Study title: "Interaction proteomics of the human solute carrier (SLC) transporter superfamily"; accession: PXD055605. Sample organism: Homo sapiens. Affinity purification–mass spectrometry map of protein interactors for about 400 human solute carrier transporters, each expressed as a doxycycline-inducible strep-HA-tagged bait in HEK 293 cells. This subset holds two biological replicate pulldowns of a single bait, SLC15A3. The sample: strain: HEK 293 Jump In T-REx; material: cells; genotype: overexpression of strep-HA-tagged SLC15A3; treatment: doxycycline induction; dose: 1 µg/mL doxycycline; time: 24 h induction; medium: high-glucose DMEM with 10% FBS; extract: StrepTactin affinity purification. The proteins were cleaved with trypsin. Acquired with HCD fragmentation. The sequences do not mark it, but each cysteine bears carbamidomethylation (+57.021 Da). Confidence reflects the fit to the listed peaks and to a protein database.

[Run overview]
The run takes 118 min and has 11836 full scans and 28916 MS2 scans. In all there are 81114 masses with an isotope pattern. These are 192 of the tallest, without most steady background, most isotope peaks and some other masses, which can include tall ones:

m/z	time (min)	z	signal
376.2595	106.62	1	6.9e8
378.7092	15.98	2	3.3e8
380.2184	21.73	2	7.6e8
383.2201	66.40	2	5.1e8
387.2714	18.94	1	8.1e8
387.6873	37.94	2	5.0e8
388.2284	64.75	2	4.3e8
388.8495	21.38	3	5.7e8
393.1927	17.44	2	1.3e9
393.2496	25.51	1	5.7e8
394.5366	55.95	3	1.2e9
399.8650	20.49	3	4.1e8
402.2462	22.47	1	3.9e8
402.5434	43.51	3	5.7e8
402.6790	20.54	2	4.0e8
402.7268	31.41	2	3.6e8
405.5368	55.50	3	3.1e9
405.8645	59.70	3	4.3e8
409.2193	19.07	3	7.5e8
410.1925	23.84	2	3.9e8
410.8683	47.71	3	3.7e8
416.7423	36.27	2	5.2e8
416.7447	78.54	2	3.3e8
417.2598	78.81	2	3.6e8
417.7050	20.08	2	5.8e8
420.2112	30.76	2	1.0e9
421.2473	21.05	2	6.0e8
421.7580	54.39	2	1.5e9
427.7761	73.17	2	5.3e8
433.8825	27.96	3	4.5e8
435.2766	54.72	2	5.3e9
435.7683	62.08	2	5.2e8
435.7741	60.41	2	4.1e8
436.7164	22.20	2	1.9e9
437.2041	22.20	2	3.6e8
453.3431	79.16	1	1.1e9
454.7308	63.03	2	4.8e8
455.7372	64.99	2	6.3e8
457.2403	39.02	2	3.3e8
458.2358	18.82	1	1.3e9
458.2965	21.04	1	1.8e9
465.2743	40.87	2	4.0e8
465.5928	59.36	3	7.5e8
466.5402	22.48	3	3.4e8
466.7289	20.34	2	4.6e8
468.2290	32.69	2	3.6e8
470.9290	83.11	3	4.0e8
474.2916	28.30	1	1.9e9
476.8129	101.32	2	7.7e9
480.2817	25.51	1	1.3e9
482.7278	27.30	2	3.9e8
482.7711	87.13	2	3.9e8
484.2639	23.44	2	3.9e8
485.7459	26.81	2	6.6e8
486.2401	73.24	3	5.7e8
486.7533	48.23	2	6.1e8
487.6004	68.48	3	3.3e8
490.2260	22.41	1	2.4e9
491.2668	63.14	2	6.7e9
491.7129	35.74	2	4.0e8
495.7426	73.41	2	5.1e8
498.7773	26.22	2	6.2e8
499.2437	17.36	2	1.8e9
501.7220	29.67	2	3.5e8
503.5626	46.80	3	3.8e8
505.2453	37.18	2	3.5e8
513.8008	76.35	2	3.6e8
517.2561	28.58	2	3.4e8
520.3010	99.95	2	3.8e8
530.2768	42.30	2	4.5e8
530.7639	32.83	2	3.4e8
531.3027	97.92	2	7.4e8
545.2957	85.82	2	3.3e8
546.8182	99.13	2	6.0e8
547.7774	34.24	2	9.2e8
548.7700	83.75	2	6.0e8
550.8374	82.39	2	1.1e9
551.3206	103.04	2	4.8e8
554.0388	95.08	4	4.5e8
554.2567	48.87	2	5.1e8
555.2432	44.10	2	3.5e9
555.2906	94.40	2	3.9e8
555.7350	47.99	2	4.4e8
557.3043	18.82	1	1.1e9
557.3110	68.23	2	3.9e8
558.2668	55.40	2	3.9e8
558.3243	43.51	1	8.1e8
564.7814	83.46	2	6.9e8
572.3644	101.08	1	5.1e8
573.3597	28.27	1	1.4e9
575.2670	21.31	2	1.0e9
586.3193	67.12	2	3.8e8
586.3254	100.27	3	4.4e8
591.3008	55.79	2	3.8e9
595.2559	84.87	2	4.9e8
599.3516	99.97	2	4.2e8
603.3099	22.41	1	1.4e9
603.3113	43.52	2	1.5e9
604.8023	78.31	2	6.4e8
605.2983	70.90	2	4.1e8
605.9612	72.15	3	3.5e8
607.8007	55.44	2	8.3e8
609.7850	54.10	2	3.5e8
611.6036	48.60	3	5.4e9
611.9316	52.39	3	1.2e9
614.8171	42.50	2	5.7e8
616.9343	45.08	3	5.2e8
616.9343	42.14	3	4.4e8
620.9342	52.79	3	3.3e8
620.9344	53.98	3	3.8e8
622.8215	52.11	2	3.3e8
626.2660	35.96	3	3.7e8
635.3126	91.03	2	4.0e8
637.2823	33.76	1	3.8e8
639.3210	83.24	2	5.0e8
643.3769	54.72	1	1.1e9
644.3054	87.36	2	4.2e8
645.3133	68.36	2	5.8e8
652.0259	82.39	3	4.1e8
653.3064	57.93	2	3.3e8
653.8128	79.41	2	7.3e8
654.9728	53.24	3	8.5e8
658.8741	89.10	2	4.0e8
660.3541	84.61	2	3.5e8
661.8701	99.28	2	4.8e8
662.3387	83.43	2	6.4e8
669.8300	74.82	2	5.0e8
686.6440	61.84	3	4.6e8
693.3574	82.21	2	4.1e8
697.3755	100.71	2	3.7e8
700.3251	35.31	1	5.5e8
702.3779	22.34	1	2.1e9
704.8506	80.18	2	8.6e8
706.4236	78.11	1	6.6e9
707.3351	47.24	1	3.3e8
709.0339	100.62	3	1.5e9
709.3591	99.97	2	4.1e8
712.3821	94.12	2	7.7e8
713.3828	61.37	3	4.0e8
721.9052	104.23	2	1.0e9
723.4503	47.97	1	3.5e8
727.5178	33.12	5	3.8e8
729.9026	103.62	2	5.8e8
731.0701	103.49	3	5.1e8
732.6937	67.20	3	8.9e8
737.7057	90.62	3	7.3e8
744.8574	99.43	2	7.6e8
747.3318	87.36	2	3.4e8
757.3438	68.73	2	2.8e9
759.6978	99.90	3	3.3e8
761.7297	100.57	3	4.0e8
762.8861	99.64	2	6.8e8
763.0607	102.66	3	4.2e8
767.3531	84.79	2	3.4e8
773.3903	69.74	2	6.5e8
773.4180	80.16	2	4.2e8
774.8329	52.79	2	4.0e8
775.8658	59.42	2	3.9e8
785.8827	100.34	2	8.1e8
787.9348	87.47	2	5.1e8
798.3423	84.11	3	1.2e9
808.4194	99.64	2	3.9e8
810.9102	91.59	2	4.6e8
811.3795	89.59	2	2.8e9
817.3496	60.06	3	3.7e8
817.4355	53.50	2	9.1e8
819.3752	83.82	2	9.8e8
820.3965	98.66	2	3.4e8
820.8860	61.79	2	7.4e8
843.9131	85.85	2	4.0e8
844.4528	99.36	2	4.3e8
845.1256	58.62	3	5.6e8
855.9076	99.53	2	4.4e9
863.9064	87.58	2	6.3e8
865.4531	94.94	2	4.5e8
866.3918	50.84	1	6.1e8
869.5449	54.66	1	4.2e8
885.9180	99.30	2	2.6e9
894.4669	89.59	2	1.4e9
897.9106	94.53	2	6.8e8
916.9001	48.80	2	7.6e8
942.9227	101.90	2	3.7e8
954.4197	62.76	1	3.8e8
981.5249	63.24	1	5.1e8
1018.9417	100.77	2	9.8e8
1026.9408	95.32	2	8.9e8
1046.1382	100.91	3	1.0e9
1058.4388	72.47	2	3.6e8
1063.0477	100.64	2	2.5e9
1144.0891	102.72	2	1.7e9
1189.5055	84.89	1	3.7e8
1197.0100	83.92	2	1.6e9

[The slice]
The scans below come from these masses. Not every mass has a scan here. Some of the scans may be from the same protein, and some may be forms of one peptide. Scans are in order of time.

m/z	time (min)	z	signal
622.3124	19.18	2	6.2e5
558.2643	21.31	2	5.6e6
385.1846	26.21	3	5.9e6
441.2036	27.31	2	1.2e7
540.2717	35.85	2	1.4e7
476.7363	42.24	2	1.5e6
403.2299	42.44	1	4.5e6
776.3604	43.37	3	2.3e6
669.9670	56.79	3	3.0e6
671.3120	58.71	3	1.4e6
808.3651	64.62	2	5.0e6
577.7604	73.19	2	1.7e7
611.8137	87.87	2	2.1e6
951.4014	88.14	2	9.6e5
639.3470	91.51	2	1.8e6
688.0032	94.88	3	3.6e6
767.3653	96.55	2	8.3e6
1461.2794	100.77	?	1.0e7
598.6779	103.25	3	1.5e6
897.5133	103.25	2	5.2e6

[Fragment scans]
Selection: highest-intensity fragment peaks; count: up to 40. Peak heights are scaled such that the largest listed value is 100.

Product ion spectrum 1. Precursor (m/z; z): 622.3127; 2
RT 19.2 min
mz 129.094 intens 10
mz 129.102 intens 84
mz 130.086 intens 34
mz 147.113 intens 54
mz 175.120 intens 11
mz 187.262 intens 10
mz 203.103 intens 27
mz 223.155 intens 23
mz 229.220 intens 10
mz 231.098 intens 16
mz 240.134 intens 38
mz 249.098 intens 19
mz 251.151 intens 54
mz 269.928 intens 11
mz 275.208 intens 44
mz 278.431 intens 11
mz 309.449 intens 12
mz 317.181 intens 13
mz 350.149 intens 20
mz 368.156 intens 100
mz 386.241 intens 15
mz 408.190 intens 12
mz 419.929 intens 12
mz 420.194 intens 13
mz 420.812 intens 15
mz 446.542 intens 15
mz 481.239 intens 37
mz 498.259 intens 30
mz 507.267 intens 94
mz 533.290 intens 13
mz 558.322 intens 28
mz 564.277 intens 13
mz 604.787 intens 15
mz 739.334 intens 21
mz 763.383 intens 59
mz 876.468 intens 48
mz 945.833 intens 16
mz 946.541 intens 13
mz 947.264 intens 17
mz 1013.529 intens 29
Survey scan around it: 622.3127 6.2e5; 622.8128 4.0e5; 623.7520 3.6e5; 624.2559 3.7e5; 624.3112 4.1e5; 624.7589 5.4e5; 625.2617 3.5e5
Proposed peptides:
1. TEHLTEEEKK: near certain
From: Ankyrin repeat domain-containing protein 13A (ANKRD13A, Q8IZ07)
Ions assigned: 147.113 y1 | 275.208 y2 | 533.290 y4 | 763.383 y6 | 876.468 y7 | 1013.529 y8 | 507.267 y8²⁺ | 231.098 b2 | 368.156 b3 | 481.239 b4 | 129.102 y1-H2O | 130.086 y1-NH3 | 386.241 y3-H2O | 498.259 y8-H2O²⁺ | 350.149 b3-H2O | 564.277 b5-H2O | 203.103 a2 | 223.155 int HL-CO | 251.151 int HL

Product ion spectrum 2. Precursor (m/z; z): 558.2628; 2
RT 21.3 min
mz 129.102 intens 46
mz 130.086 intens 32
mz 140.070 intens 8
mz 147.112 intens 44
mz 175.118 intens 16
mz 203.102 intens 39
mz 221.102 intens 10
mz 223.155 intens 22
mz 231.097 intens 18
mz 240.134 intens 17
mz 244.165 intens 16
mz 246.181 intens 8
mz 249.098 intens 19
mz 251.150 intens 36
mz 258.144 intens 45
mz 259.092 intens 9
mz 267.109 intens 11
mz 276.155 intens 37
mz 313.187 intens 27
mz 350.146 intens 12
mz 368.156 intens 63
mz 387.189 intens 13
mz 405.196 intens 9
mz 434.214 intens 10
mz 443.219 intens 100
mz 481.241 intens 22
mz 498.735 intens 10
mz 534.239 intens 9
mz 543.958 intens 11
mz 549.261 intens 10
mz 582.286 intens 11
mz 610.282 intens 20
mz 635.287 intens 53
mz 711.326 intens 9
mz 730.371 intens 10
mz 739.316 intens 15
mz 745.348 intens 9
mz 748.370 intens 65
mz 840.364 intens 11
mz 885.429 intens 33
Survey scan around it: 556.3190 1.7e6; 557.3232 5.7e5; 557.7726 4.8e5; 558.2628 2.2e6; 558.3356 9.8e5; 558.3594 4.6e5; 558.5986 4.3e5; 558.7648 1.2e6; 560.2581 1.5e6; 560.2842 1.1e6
Compared with scan 1, the neutral mass is about 128.10 Da lighter. Recurring here: that scan's b2, b3, b4 and y1. Shifted by that mass, divided by the ion's charge: scan 1's y4 to 405.196 (y3 here), y6 to 635.287 (y5 here), y7 to 748.370 (y6 here), y8 to 885.429 (y7 here), y8²⁺ to 443.219 (y7²⁺ here).
Proposed peptides:
1. TEHLTEEEK: near certain
From: Ankyrin repeat domain-containing protein 13A (ANKRD13A, Q8IZ07)
Ions assigned: 147.112 y1 | 276.155 y2 | 405.196 y3 | 534.239 y4 | 635.287 y5 | 748.370 y6 | 885.429 y7 | 443.219 y7²⁺ | 231.097 b2 | 368.156 b3 | 481.241 b4 | 582.286 b5 | 711.326 b6 | 840.364 b7 | 129.102 y1-H2O | 130.086 y1-NH3 | 258.144 y2-H2O | 387.189 y3-H2O | 434.214 y7-H2O²⁺ | 498.735 y8-H2O²⁺ | 350.146 b3-H2O | 203.102 a2 | 549.261 precursor-H2O²⁺ | 223.155 int HL-CO | 249.098 int EH-H2O | 251.150 int HL | 259.092 int EE | 267.109 int EH

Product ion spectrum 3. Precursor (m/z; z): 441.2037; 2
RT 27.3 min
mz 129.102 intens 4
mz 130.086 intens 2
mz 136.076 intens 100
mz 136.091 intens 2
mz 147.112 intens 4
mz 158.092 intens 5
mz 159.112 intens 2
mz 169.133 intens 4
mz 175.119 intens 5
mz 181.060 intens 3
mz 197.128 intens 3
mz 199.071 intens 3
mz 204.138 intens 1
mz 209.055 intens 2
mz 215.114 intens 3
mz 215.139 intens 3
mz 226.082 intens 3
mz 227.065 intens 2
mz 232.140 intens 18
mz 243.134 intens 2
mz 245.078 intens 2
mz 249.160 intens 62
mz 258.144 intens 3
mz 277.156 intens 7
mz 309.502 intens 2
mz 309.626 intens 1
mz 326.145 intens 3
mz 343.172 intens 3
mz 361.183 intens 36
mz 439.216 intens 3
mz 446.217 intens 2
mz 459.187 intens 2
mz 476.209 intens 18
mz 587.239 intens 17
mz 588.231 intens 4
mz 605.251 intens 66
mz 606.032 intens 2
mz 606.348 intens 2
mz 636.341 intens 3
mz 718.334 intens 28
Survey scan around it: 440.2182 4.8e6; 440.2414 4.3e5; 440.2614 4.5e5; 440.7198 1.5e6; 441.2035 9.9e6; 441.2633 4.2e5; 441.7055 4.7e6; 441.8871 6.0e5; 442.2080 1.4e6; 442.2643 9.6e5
Proposed peptides:
1. YLEDEGR: near certain
From: R3H domain-containing protein 4 (R3HDM4, Q96D70)
Ions assigned: 175.119 y1 | 232.140 y2 | 361.183 y3 | 476.209 y4 | 605.251 y5 | 718.334 y6 | 277.156 b2 | 158.092 y1-NH3 | 215.114 y2-NH3 | 343.172 y3-H2O | 459.187 y4-NH3 | 587.239 y5-H2O | 588.231 y5-NH3 | 249.160 a2 | 215.139 int LE-CO | 227.065 int ED-H2O | 243.134 int LE | 245.078 int ED | 136.076 immonium Y

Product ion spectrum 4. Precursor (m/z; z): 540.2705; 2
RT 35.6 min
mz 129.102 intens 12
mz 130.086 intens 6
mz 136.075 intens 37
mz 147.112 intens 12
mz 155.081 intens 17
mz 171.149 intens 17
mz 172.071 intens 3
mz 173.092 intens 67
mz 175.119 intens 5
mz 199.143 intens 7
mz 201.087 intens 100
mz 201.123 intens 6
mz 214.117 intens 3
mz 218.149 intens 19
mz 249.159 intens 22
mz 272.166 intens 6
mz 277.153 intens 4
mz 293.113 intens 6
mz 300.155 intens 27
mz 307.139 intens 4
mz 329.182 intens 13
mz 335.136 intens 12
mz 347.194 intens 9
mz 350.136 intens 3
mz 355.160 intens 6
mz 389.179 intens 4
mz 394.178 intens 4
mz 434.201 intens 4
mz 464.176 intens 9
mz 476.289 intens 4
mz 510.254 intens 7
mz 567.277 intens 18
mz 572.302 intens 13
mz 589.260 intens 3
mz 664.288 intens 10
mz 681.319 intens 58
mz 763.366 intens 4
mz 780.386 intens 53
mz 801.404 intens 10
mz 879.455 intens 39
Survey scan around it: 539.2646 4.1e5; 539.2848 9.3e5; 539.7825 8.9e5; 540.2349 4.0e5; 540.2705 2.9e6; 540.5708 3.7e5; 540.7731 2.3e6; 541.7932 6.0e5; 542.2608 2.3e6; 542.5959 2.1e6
Proposed peptides:
1. AEVVNGYEAK: near certain
From: Ankyrin repeat domain-containing protein 13A (ANKRD13A, Q8IZ07)
Ions assigned: 147.112 y1 | 218.149 y2 | 347.194 y3 | 510.254 y4 | 567.277 y5 | 681.319 y6 | 780.386 y7 | 879.455 y8 | 201.087 b2 | 300.155 b3 | 129.102 y1-H2O | 130.086 y1-NH3 | 201.123 y2-NH3 | 329.182 y3-H2O | 664.288 y6-NH3 | 763.366 y7-NH3 | 173.092 a2 | 171.149 int VV-CO | 172.071 int NG | 199.143 int VV | 214.117 int VN | 293.113 int YE | 335.136 int NGY | 350.136 int GYE | 434.201 int VNGY | 464.176 int NGYE | 136.075 immonium Y

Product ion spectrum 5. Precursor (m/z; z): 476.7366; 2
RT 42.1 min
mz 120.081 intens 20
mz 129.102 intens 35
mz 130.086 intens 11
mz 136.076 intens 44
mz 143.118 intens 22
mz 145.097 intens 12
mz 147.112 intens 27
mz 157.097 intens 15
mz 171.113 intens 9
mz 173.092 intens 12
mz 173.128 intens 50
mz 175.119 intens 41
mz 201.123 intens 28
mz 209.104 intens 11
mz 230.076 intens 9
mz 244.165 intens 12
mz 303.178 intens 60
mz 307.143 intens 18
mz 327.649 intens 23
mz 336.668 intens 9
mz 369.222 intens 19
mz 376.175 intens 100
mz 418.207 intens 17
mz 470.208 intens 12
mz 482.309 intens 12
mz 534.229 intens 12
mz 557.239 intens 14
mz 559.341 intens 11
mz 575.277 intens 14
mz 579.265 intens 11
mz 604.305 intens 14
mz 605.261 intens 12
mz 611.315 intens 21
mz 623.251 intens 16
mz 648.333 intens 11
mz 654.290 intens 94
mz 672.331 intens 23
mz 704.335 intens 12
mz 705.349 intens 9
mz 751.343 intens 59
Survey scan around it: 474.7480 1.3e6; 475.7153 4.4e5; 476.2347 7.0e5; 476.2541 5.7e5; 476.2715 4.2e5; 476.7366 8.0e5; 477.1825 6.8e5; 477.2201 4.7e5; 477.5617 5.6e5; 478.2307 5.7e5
Proposed peptides:
1. LSPPSYCK via the M+1 peak: near certain
From: Probable phospholipid-transporting ATPase IIB (ATP9B, O43861)
Ions assigned: 147.112 y1 | 307.143 y2 | 470.208 y3 | 557.239 y4 | 654.290 y5 | 327.649 y5²⁺ | 751.343 y6 | 376.175 y6²⁺ | 201.123 b2 | 129.102 y1-H2O | 130.086 y1-NH3 | 173.128 a2 | 136.076 immonium Y

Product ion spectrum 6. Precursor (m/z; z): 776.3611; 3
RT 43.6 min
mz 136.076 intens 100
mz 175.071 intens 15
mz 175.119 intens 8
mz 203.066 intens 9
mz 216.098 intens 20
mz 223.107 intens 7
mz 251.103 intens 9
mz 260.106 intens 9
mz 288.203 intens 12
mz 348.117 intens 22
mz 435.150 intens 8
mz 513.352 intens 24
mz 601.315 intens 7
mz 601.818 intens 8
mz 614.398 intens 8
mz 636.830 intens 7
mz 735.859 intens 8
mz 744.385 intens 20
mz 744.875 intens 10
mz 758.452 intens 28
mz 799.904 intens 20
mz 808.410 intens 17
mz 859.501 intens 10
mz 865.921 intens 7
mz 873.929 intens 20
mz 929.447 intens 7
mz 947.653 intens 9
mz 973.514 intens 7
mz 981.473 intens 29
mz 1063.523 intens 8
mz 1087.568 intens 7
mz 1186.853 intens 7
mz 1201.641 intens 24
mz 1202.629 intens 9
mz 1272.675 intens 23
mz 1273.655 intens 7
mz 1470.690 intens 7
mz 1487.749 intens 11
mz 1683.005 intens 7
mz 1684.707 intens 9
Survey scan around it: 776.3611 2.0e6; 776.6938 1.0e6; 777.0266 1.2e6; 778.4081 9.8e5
Proposed peptides:
1. DSYSQMQSQAGGNNTGSTPLRK: near certain
From: Probable phospholipid-transporting ATPase IIB (ATP9B, O43861)
Ions assigned: 513.352 y4 | 614.398 y5 | 758.452 y7 | 859.501 y8 | 1087.568 y10 | 1201.641 y12 | 601.315 y12²⁺ | 1272.675 y13 | 636.830 y13²⁺ | 1487.749 y15 | 744.385 y15²⁺ | 808.410 y16²⁺ | 873.929 y17²⁺ | 981.473 y19²⁺ | 203.066 b2 | 735.859 y15-NH3²⁺ | 799.904 y16-NH3²⁺ | 929.447 y18-NH3²⁺ | 348.117 b3-H2O | 435.150 b4-H2O | 175.071 a2 | 216.098 int SQ | 223.107 int SY-CO | 251.103 int SY | 260.106 int QM | 136.076 immonium Y | 601.818 y12²⁺ M+1

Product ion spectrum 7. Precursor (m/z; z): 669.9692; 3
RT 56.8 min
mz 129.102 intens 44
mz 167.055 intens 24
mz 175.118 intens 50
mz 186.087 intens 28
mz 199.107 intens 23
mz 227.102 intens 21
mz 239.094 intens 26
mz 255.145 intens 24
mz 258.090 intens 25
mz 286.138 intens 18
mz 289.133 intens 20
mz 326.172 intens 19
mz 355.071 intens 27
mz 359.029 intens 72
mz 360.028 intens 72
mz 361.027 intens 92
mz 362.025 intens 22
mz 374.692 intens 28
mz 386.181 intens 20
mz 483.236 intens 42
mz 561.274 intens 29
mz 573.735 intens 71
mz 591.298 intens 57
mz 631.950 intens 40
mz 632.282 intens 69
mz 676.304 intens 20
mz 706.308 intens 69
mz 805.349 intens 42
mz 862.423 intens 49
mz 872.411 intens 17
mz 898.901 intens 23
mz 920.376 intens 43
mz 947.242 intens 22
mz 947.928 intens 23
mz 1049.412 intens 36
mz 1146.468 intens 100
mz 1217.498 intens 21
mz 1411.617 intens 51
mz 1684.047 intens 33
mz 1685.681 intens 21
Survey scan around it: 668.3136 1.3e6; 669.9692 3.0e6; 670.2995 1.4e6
Proposed peptides:
1. GGPPCKPPAPEDEDEAWR: near certain
From: Protein PRRC2A (PRRC2A, P48634)
Ions assigned: 175.118 y1 | 561.274 y4 | 676.304 y5 | 805.349 y6 | 920.376 y7 | 1049.412 y8 | 1146.468 y9 | 573.735 y9²⁺ | 1217.498 y10 | 1411.617 y12 | 706.308 y12²⁺ | 898.901 y15²⁺ | 631.950 y16³⁺ | 862.423 b9 | 483.236 int PPCK | 632.282 y16³⁺ M+1

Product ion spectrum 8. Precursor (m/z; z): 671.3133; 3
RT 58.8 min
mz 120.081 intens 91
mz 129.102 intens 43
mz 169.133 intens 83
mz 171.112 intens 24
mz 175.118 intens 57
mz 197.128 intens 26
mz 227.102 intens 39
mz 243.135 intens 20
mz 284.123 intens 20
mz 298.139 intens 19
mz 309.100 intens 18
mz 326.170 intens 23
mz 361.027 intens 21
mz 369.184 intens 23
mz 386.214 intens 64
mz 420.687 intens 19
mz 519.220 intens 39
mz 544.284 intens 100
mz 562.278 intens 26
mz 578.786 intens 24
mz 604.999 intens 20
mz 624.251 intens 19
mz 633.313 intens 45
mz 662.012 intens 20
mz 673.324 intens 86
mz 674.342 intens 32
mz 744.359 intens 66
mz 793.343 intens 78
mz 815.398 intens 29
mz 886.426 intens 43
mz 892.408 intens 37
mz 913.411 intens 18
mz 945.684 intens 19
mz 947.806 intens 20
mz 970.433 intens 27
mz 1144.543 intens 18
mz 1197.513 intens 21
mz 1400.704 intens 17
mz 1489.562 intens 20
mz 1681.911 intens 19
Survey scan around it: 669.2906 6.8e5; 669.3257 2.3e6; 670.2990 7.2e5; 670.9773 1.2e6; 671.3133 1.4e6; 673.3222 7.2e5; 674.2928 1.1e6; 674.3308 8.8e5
Proposed peptides:
1. VALENPECGPEAAEGTPGGR via the M+1 peak: very likely
From: R3H domain-containing protein 4 (R3HDM4, Q96D70)
Ions assigned: 175.118 y1 | 386.214 y4 | 544.284 y6 | 673.324 y7 | 744.359 y8 | 815.398 y9 | 171.112 b2 | 913.411 b8 | 970.433 b9 | 369.184 y4-NH3 | 284.123 int GPE | 298.139 int PEA

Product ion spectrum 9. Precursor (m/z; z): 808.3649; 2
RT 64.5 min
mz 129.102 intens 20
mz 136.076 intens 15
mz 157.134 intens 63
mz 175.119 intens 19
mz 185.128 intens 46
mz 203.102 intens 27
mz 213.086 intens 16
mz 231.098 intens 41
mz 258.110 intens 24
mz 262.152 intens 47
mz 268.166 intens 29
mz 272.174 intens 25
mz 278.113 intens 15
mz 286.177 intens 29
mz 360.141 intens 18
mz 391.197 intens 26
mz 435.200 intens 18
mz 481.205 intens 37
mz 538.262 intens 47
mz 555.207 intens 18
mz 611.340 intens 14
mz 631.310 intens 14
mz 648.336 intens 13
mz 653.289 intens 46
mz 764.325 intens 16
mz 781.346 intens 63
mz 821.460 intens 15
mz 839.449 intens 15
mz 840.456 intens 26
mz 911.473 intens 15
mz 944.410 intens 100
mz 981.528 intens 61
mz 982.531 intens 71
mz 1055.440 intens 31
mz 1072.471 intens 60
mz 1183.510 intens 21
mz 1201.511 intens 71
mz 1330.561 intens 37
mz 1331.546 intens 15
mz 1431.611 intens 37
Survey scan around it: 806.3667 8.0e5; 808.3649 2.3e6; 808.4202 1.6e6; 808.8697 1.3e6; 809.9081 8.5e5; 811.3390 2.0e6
Proposed peptides:
1. ALTEEQYQDFESR: near certain
From: Probable phospholipid-transporting ATPase IIB (ATP9B, O43861)
Ions assigned: 175.119 y1 | 262.152 y2 | 391.197 y3 | 538.262 y4 | 653.289 y5 | 781.346 y6 | 944.410 y7 | 1072.471 y8 | 1201.511 y9 | 1330.561 y10 | 1431.611 y11 | 185.128 b2 | 286.177 b3 | 764.325 y6-NH3 | 1055.440 y8-NH3 | 1183.510 y9-H2O | 268.166 b3-H2O | 157.134 a2 | 203.102 int TE-CO | 213.086 int TE-H2O | 231.098 int TE | 258.110 int EQ | 360.141 int TEE | 136.076 immonium Y

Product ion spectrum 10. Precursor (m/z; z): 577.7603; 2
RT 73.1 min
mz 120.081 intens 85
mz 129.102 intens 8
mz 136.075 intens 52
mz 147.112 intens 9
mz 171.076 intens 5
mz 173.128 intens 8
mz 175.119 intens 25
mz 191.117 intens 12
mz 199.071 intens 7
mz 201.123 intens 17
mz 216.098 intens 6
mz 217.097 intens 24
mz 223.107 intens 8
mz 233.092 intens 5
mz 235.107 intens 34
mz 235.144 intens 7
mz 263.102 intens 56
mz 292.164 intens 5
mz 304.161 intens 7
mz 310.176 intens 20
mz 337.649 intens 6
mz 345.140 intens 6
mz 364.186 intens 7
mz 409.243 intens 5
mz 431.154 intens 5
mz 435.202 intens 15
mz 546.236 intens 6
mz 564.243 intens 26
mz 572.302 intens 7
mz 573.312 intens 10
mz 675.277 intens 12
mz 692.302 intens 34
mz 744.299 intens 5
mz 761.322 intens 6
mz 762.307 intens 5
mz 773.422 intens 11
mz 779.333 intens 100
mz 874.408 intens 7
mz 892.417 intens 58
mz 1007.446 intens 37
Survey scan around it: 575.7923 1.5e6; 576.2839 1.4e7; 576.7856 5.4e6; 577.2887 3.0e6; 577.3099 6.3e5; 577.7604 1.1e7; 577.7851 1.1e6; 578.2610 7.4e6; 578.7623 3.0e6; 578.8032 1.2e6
Proposed peptides:
1. FDLSQEMER: near certain
From: Ankyrin repeat domain-containing protein 13A (ANKRD13A, Q8IZ07)
Ions assigned: 175.119 y1 | 304.161 y2 | 435.202 y3 | 564.243 y4 | 692.302 y5 | 779.333 y6 | 892.417 y7 | 1007.446 y8 | 263.102 b2 | 546.236 y4-H2O | 675.277 y5-NH3 | 337.649 y5-H2O²⁺ | 761.322 y6-H2O | 762.307 y6-NH3 | 874.408 y7-H2O | 235.107 a2 | 173.128 int LS-CO | 201.123 int LS | 216.098 int SQ | 345.140 int SQE | 120.081 immonium F

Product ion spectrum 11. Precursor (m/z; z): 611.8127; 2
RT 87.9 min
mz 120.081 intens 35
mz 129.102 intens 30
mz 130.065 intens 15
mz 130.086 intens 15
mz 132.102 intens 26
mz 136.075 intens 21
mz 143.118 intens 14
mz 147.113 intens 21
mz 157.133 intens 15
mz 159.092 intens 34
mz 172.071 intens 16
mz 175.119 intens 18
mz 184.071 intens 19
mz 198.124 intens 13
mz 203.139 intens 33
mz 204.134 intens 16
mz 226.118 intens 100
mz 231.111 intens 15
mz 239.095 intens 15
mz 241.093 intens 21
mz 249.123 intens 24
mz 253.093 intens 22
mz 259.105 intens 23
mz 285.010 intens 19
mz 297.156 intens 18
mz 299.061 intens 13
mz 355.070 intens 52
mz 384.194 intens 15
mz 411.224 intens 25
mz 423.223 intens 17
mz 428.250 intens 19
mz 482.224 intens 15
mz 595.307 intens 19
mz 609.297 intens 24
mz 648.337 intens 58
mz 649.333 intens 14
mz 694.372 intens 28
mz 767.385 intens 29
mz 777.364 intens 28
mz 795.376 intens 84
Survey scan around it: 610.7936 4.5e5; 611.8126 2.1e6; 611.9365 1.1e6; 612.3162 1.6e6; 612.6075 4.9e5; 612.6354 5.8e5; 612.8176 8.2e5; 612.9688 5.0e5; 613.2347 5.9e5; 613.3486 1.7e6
Proposed peptides:
1. QPASAKWYDR via the M+1 peak: toss-up
From: Prostaglandin E synthase 3 (PTGES3, Q15185), if the peptide is right
Ions assigned: 175.119 y1 | 767.385 y5 | 226.118 b2 | 297.156 b3 | 198.124 a2 | 136.075 immonium Y | 159.092 immonium W

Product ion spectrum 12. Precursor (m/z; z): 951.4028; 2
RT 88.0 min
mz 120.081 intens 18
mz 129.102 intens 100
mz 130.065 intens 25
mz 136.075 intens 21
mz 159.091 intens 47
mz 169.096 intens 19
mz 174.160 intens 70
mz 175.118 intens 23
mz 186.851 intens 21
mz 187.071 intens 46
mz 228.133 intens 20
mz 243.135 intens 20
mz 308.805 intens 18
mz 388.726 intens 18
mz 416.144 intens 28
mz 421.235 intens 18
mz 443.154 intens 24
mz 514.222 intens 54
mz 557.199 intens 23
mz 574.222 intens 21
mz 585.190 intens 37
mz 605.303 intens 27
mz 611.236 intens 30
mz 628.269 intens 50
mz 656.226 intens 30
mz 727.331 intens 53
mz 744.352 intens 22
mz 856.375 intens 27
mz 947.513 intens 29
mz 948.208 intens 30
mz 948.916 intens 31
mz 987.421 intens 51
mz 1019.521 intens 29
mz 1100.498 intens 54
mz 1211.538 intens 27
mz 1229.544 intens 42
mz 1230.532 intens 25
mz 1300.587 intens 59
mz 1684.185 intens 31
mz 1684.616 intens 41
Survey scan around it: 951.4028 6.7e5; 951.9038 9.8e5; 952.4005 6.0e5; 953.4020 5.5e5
Proposed peptides:
1. GEDNWAELMEVNHDDK: near certain
From: Ankyrin repeat domain-containing protein 13A (ANKRD13A, Q8IZ07)
Ions assigned: 514.222 y4 | 628.269 y5 | 727.331 y6 | 856.375 y7 | 987.421 y8 | 1100.498 y9 | 1229.544 y10 | 1300.587 y11 | 187.071 b2 | 416.144 b4 | 129.102 y1-H2O | 611.236 y5-NH3 | 1211.538 y10-H2O | 585.190 b5-NH3 | 656.226 b6-NH3 | 243.135 int EL | 159.091 immonium W

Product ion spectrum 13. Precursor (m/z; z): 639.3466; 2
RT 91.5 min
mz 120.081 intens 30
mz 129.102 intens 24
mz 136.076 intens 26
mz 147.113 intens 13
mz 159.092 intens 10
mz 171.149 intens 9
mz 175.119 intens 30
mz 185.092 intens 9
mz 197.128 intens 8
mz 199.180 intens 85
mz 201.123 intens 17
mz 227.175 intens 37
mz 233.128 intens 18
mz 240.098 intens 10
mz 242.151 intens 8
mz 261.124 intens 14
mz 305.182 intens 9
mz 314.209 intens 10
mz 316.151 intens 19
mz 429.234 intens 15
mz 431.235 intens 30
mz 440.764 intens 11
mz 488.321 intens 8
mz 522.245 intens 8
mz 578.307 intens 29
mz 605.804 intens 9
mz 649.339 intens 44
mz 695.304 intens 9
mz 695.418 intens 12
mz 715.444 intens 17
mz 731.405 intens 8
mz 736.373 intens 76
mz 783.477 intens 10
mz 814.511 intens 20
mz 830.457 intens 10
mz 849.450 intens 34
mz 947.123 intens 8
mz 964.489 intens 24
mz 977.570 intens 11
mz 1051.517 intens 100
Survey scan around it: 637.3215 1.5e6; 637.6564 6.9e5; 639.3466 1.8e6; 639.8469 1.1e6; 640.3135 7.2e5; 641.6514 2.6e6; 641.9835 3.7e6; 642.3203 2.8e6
Proposed peptides:
1. LLSDLSAFGGAAR: near certain
From: BLOC-2 complex member HPS6 (HPS6, Q86YV9)
Ions assigned: 175.119 y1 | 431.235 y5 | 578.307 y6 | 649.339 y7 | 736.373 y8 | 849.450 y9 | 964.489 y10 | 1051.517 y11 | 227.175 b2 | 314.209 b3 | 429.234 b4 | 199.180 a2 | 201.123 int LS | 316.151 int LSD | 120.081 immonium F

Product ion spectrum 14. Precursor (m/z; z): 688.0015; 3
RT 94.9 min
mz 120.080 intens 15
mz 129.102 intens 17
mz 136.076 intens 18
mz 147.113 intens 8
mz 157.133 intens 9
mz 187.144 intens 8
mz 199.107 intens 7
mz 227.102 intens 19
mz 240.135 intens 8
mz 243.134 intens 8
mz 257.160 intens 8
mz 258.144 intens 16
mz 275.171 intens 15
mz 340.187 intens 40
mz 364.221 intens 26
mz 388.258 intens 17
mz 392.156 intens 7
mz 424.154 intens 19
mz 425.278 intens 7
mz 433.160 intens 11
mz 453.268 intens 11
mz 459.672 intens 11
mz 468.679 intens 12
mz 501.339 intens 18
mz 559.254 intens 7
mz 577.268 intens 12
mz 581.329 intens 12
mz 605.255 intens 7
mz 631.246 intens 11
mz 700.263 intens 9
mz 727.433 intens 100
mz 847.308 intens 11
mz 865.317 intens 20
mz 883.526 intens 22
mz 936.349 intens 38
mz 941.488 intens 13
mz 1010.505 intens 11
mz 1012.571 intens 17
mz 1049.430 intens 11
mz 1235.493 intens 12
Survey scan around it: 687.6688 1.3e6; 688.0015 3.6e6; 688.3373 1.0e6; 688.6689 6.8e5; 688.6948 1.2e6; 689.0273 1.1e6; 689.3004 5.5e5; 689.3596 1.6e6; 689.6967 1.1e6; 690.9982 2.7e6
Proposed peptides:
1. DYHNTSM[Oxidation]ALEGVPELLQK via the M+1 peak: near certain
From: Ankyrin repeat domain-containing protein 13A (ANKRD13A, Q8IZ07)
Ions assigned: 147.113 y1 | 275.171 y2 | 388.258 y3 | 501.339 y4 | 727.433 y6 | 364.221 y6²⁺ | 883.526 y8 | 1012.571 y9 | 631.246 b5 | 865.317 b7 | 433.160 b7²⁺ | 936.349 b8 | 468.679 b8²⁺ | 1049.430 b9 | 1235.493 b11 | 129.102 y1-H2O | 257.160 y2-H2O | 258.144 y2-NH3 | 700.263 b6-H2O | 847.308 b7-H2O | 424.154 b7-H2O²⁺ | 459.672 b8-H2O²⁺ | 199.107 int PE-CO | 227.102 int PE | 243.134 int LE | 340.187 int PEL | 453.268 int PELL | 581.329 int PELLQ | 136.076 immonium Y

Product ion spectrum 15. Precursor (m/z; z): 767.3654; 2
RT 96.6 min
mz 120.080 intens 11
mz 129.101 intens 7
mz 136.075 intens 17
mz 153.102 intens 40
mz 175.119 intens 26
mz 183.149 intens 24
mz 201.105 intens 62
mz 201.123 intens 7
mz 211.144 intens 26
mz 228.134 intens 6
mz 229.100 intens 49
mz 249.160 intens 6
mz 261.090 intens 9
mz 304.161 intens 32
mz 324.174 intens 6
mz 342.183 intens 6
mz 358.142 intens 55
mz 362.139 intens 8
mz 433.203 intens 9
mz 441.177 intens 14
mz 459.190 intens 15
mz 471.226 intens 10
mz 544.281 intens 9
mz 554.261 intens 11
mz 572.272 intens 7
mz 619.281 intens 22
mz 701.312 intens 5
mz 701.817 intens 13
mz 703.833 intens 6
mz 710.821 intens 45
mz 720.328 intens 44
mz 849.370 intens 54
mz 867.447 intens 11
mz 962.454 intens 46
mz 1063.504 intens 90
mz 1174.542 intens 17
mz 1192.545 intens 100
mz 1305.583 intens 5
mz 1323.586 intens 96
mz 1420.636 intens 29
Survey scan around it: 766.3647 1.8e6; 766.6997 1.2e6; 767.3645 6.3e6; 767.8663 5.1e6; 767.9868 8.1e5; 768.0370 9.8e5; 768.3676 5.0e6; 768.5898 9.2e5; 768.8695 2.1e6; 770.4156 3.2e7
Proposed peptides:
1. IPMETLETWEER: near certain
From: R3H domain-containing protein 4 (R3HDM4, Q96D70)
Ions assigned: 175.119 y1 | 304.161 y2 | 433.203 y3 | 619.281 y4 | 720.328 y5 | 849.370 y6 | 962.454 y7 | 1063.504 y8 | 1192.545 y9 | 1323.586 y10 | 1420.636 y11 | 710.821 y11²⁺ | 211.144 b2 | 342.183 b3 | 471.226 b4 | 572.272 b5 | 1174.542 y9-H2O | 1305.583 y10-H2O | 701.817 y11-H2O²⁺ | 324.174 b3-H2O | 554.261 b5-H2O | 183.149 a2 | 544.281 a5 | 201.105 int PM-CO | 229.100 int PM | 261.090 int ME | 358.142 int PME | 362.139 int MET | 459.190 int PMET | 701.312 int PMETLE

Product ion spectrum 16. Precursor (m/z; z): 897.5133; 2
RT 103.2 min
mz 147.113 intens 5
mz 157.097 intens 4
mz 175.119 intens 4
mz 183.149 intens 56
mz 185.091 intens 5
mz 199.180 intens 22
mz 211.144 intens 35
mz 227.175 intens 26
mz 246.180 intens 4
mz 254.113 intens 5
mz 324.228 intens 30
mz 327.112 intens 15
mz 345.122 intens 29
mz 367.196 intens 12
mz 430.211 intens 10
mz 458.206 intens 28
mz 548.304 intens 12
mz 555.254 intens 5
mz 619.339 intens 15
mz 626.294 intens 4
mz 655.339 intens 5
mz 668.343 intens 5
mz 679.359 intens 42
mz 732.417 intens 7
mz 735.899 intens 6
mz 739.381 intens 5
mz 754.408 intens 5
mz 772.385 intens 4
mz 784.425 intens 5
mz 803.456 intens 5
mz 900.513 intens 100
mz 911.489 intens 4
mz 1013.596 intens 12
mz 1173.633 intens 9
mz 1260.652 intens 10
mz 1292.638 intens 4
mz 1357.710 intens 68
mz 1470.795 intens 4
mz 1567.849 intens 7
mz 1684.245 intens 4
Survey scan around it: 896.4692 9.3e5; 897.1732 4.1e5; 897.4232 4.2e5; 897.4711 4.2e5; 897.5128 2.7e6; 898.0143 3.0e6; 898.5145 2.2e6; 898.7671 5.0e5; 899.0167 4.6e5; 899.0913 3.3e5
Proposed peptides:
1. LLPLPSCLPALASSQVK: near certain
From: R3H domain-containing protein 4 (R3HDM4, Q96D70)
Ions assigned: 147.113 y1 | 246.180 y2 | 548.304 y5 | 619.339 y6 | 732.417 y7 | 803.456 y8 | 900.513 y9 | 1013.596 y10 | 1173.633 y11 | 1260.652 y12 | 1357.710 y13 | 679.359 y13²⁺ | 1470.795 y14 | 735.899 y14²⁺ | 1567.849 y15 | 784.425 y15²⁺ | 227.175 b2 | 324.228 b3 | 199.180 a2 | 157.097 int PS-CO | 183.149 int LP-CO | 185.091 int PS | 211.144 int LP | 327.112 int PSC-H2O | 345.122 int PSC | 458.206 int LPSC | 555.254 int PLPSC | 626.294 int PSCLPA | 668.343 int PLPSCL

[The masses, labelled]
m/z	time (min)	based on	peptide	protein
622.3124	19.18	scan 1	TEHLTEEEKK	ANKRD13A
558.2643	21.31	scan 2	TEHLTEEEK	ANKRD13A
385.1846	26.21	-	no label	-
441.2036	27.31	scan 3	YLEDEGR	R3HDM4
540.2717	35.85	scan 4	AEVVNGYEAK	ANKRD13A
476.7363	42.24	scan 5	LSPPSYCK via the M+1 peak	ATP9B
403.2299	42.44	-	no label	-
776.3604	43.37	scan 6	DSYSQMQSQAGGNNTGSTPLRK	ATP9B
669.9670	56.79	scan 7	GGPPCKPPAPEDEDEAWR	PRRC2A
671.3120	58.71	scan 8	VALENPECGPEAAEGTPGGR via the M+1 peak	R3HDM4
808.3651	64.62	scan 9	ALTEEQYQDFESR	ATP9B
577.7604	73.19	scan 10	FDLSQEMER	ANKRD13A
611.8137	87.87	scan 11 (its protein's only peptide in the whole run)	QPASAKWYDR via the M+1 peak (uncertain)	PTGES3, if the peptide is right (rests on one peptide)
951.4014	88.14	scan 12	GEDNWAELMEVNHDDK	ANKRD13A
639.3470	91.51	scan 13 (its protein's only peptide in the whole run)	LLSDLSAFGGAAR	HPS6 (rests on one peptide)
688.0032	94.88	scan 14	DYHNTSM[Oxidation]ALEGVPELLQK via the M+1 peak	ANKRD13A
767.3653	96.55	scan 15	IPMETLETWEER	R3HDM4
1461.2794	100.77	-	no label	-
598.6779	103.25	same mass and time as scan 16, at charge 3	LLPLPSCLPALASSQVK	R3HDM4
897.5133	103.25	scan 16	LLPLPSCLPALASSQVK	R3HDM4

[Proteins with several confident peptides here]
- Scans 1, 2, 4, 10, 12 and 14: 6 peptides of Ankyrin repeat domain-containing protein 13A (ANKRD13A, Q8IZ07). These scans cover residues 98-115, 180-195, 202-210, 258-267 and 282-291 of its 590 residues.
- Scans 3, 8, 15 and 16: 4 peptides of R3H domain-containing protein 4 (R3HDM4, Q96D70). These scans cover residues 2-21, 23-39, 136-142 and 185-196 of its 268 residues.
- Scans 5, 6 and 9: 3 peptides of Probable phospholipid-transporting ATPase IIB (ATP9B, O43861). These scans cover residues 504-525, 694-706 and 1137-1144 of its 1147 residues.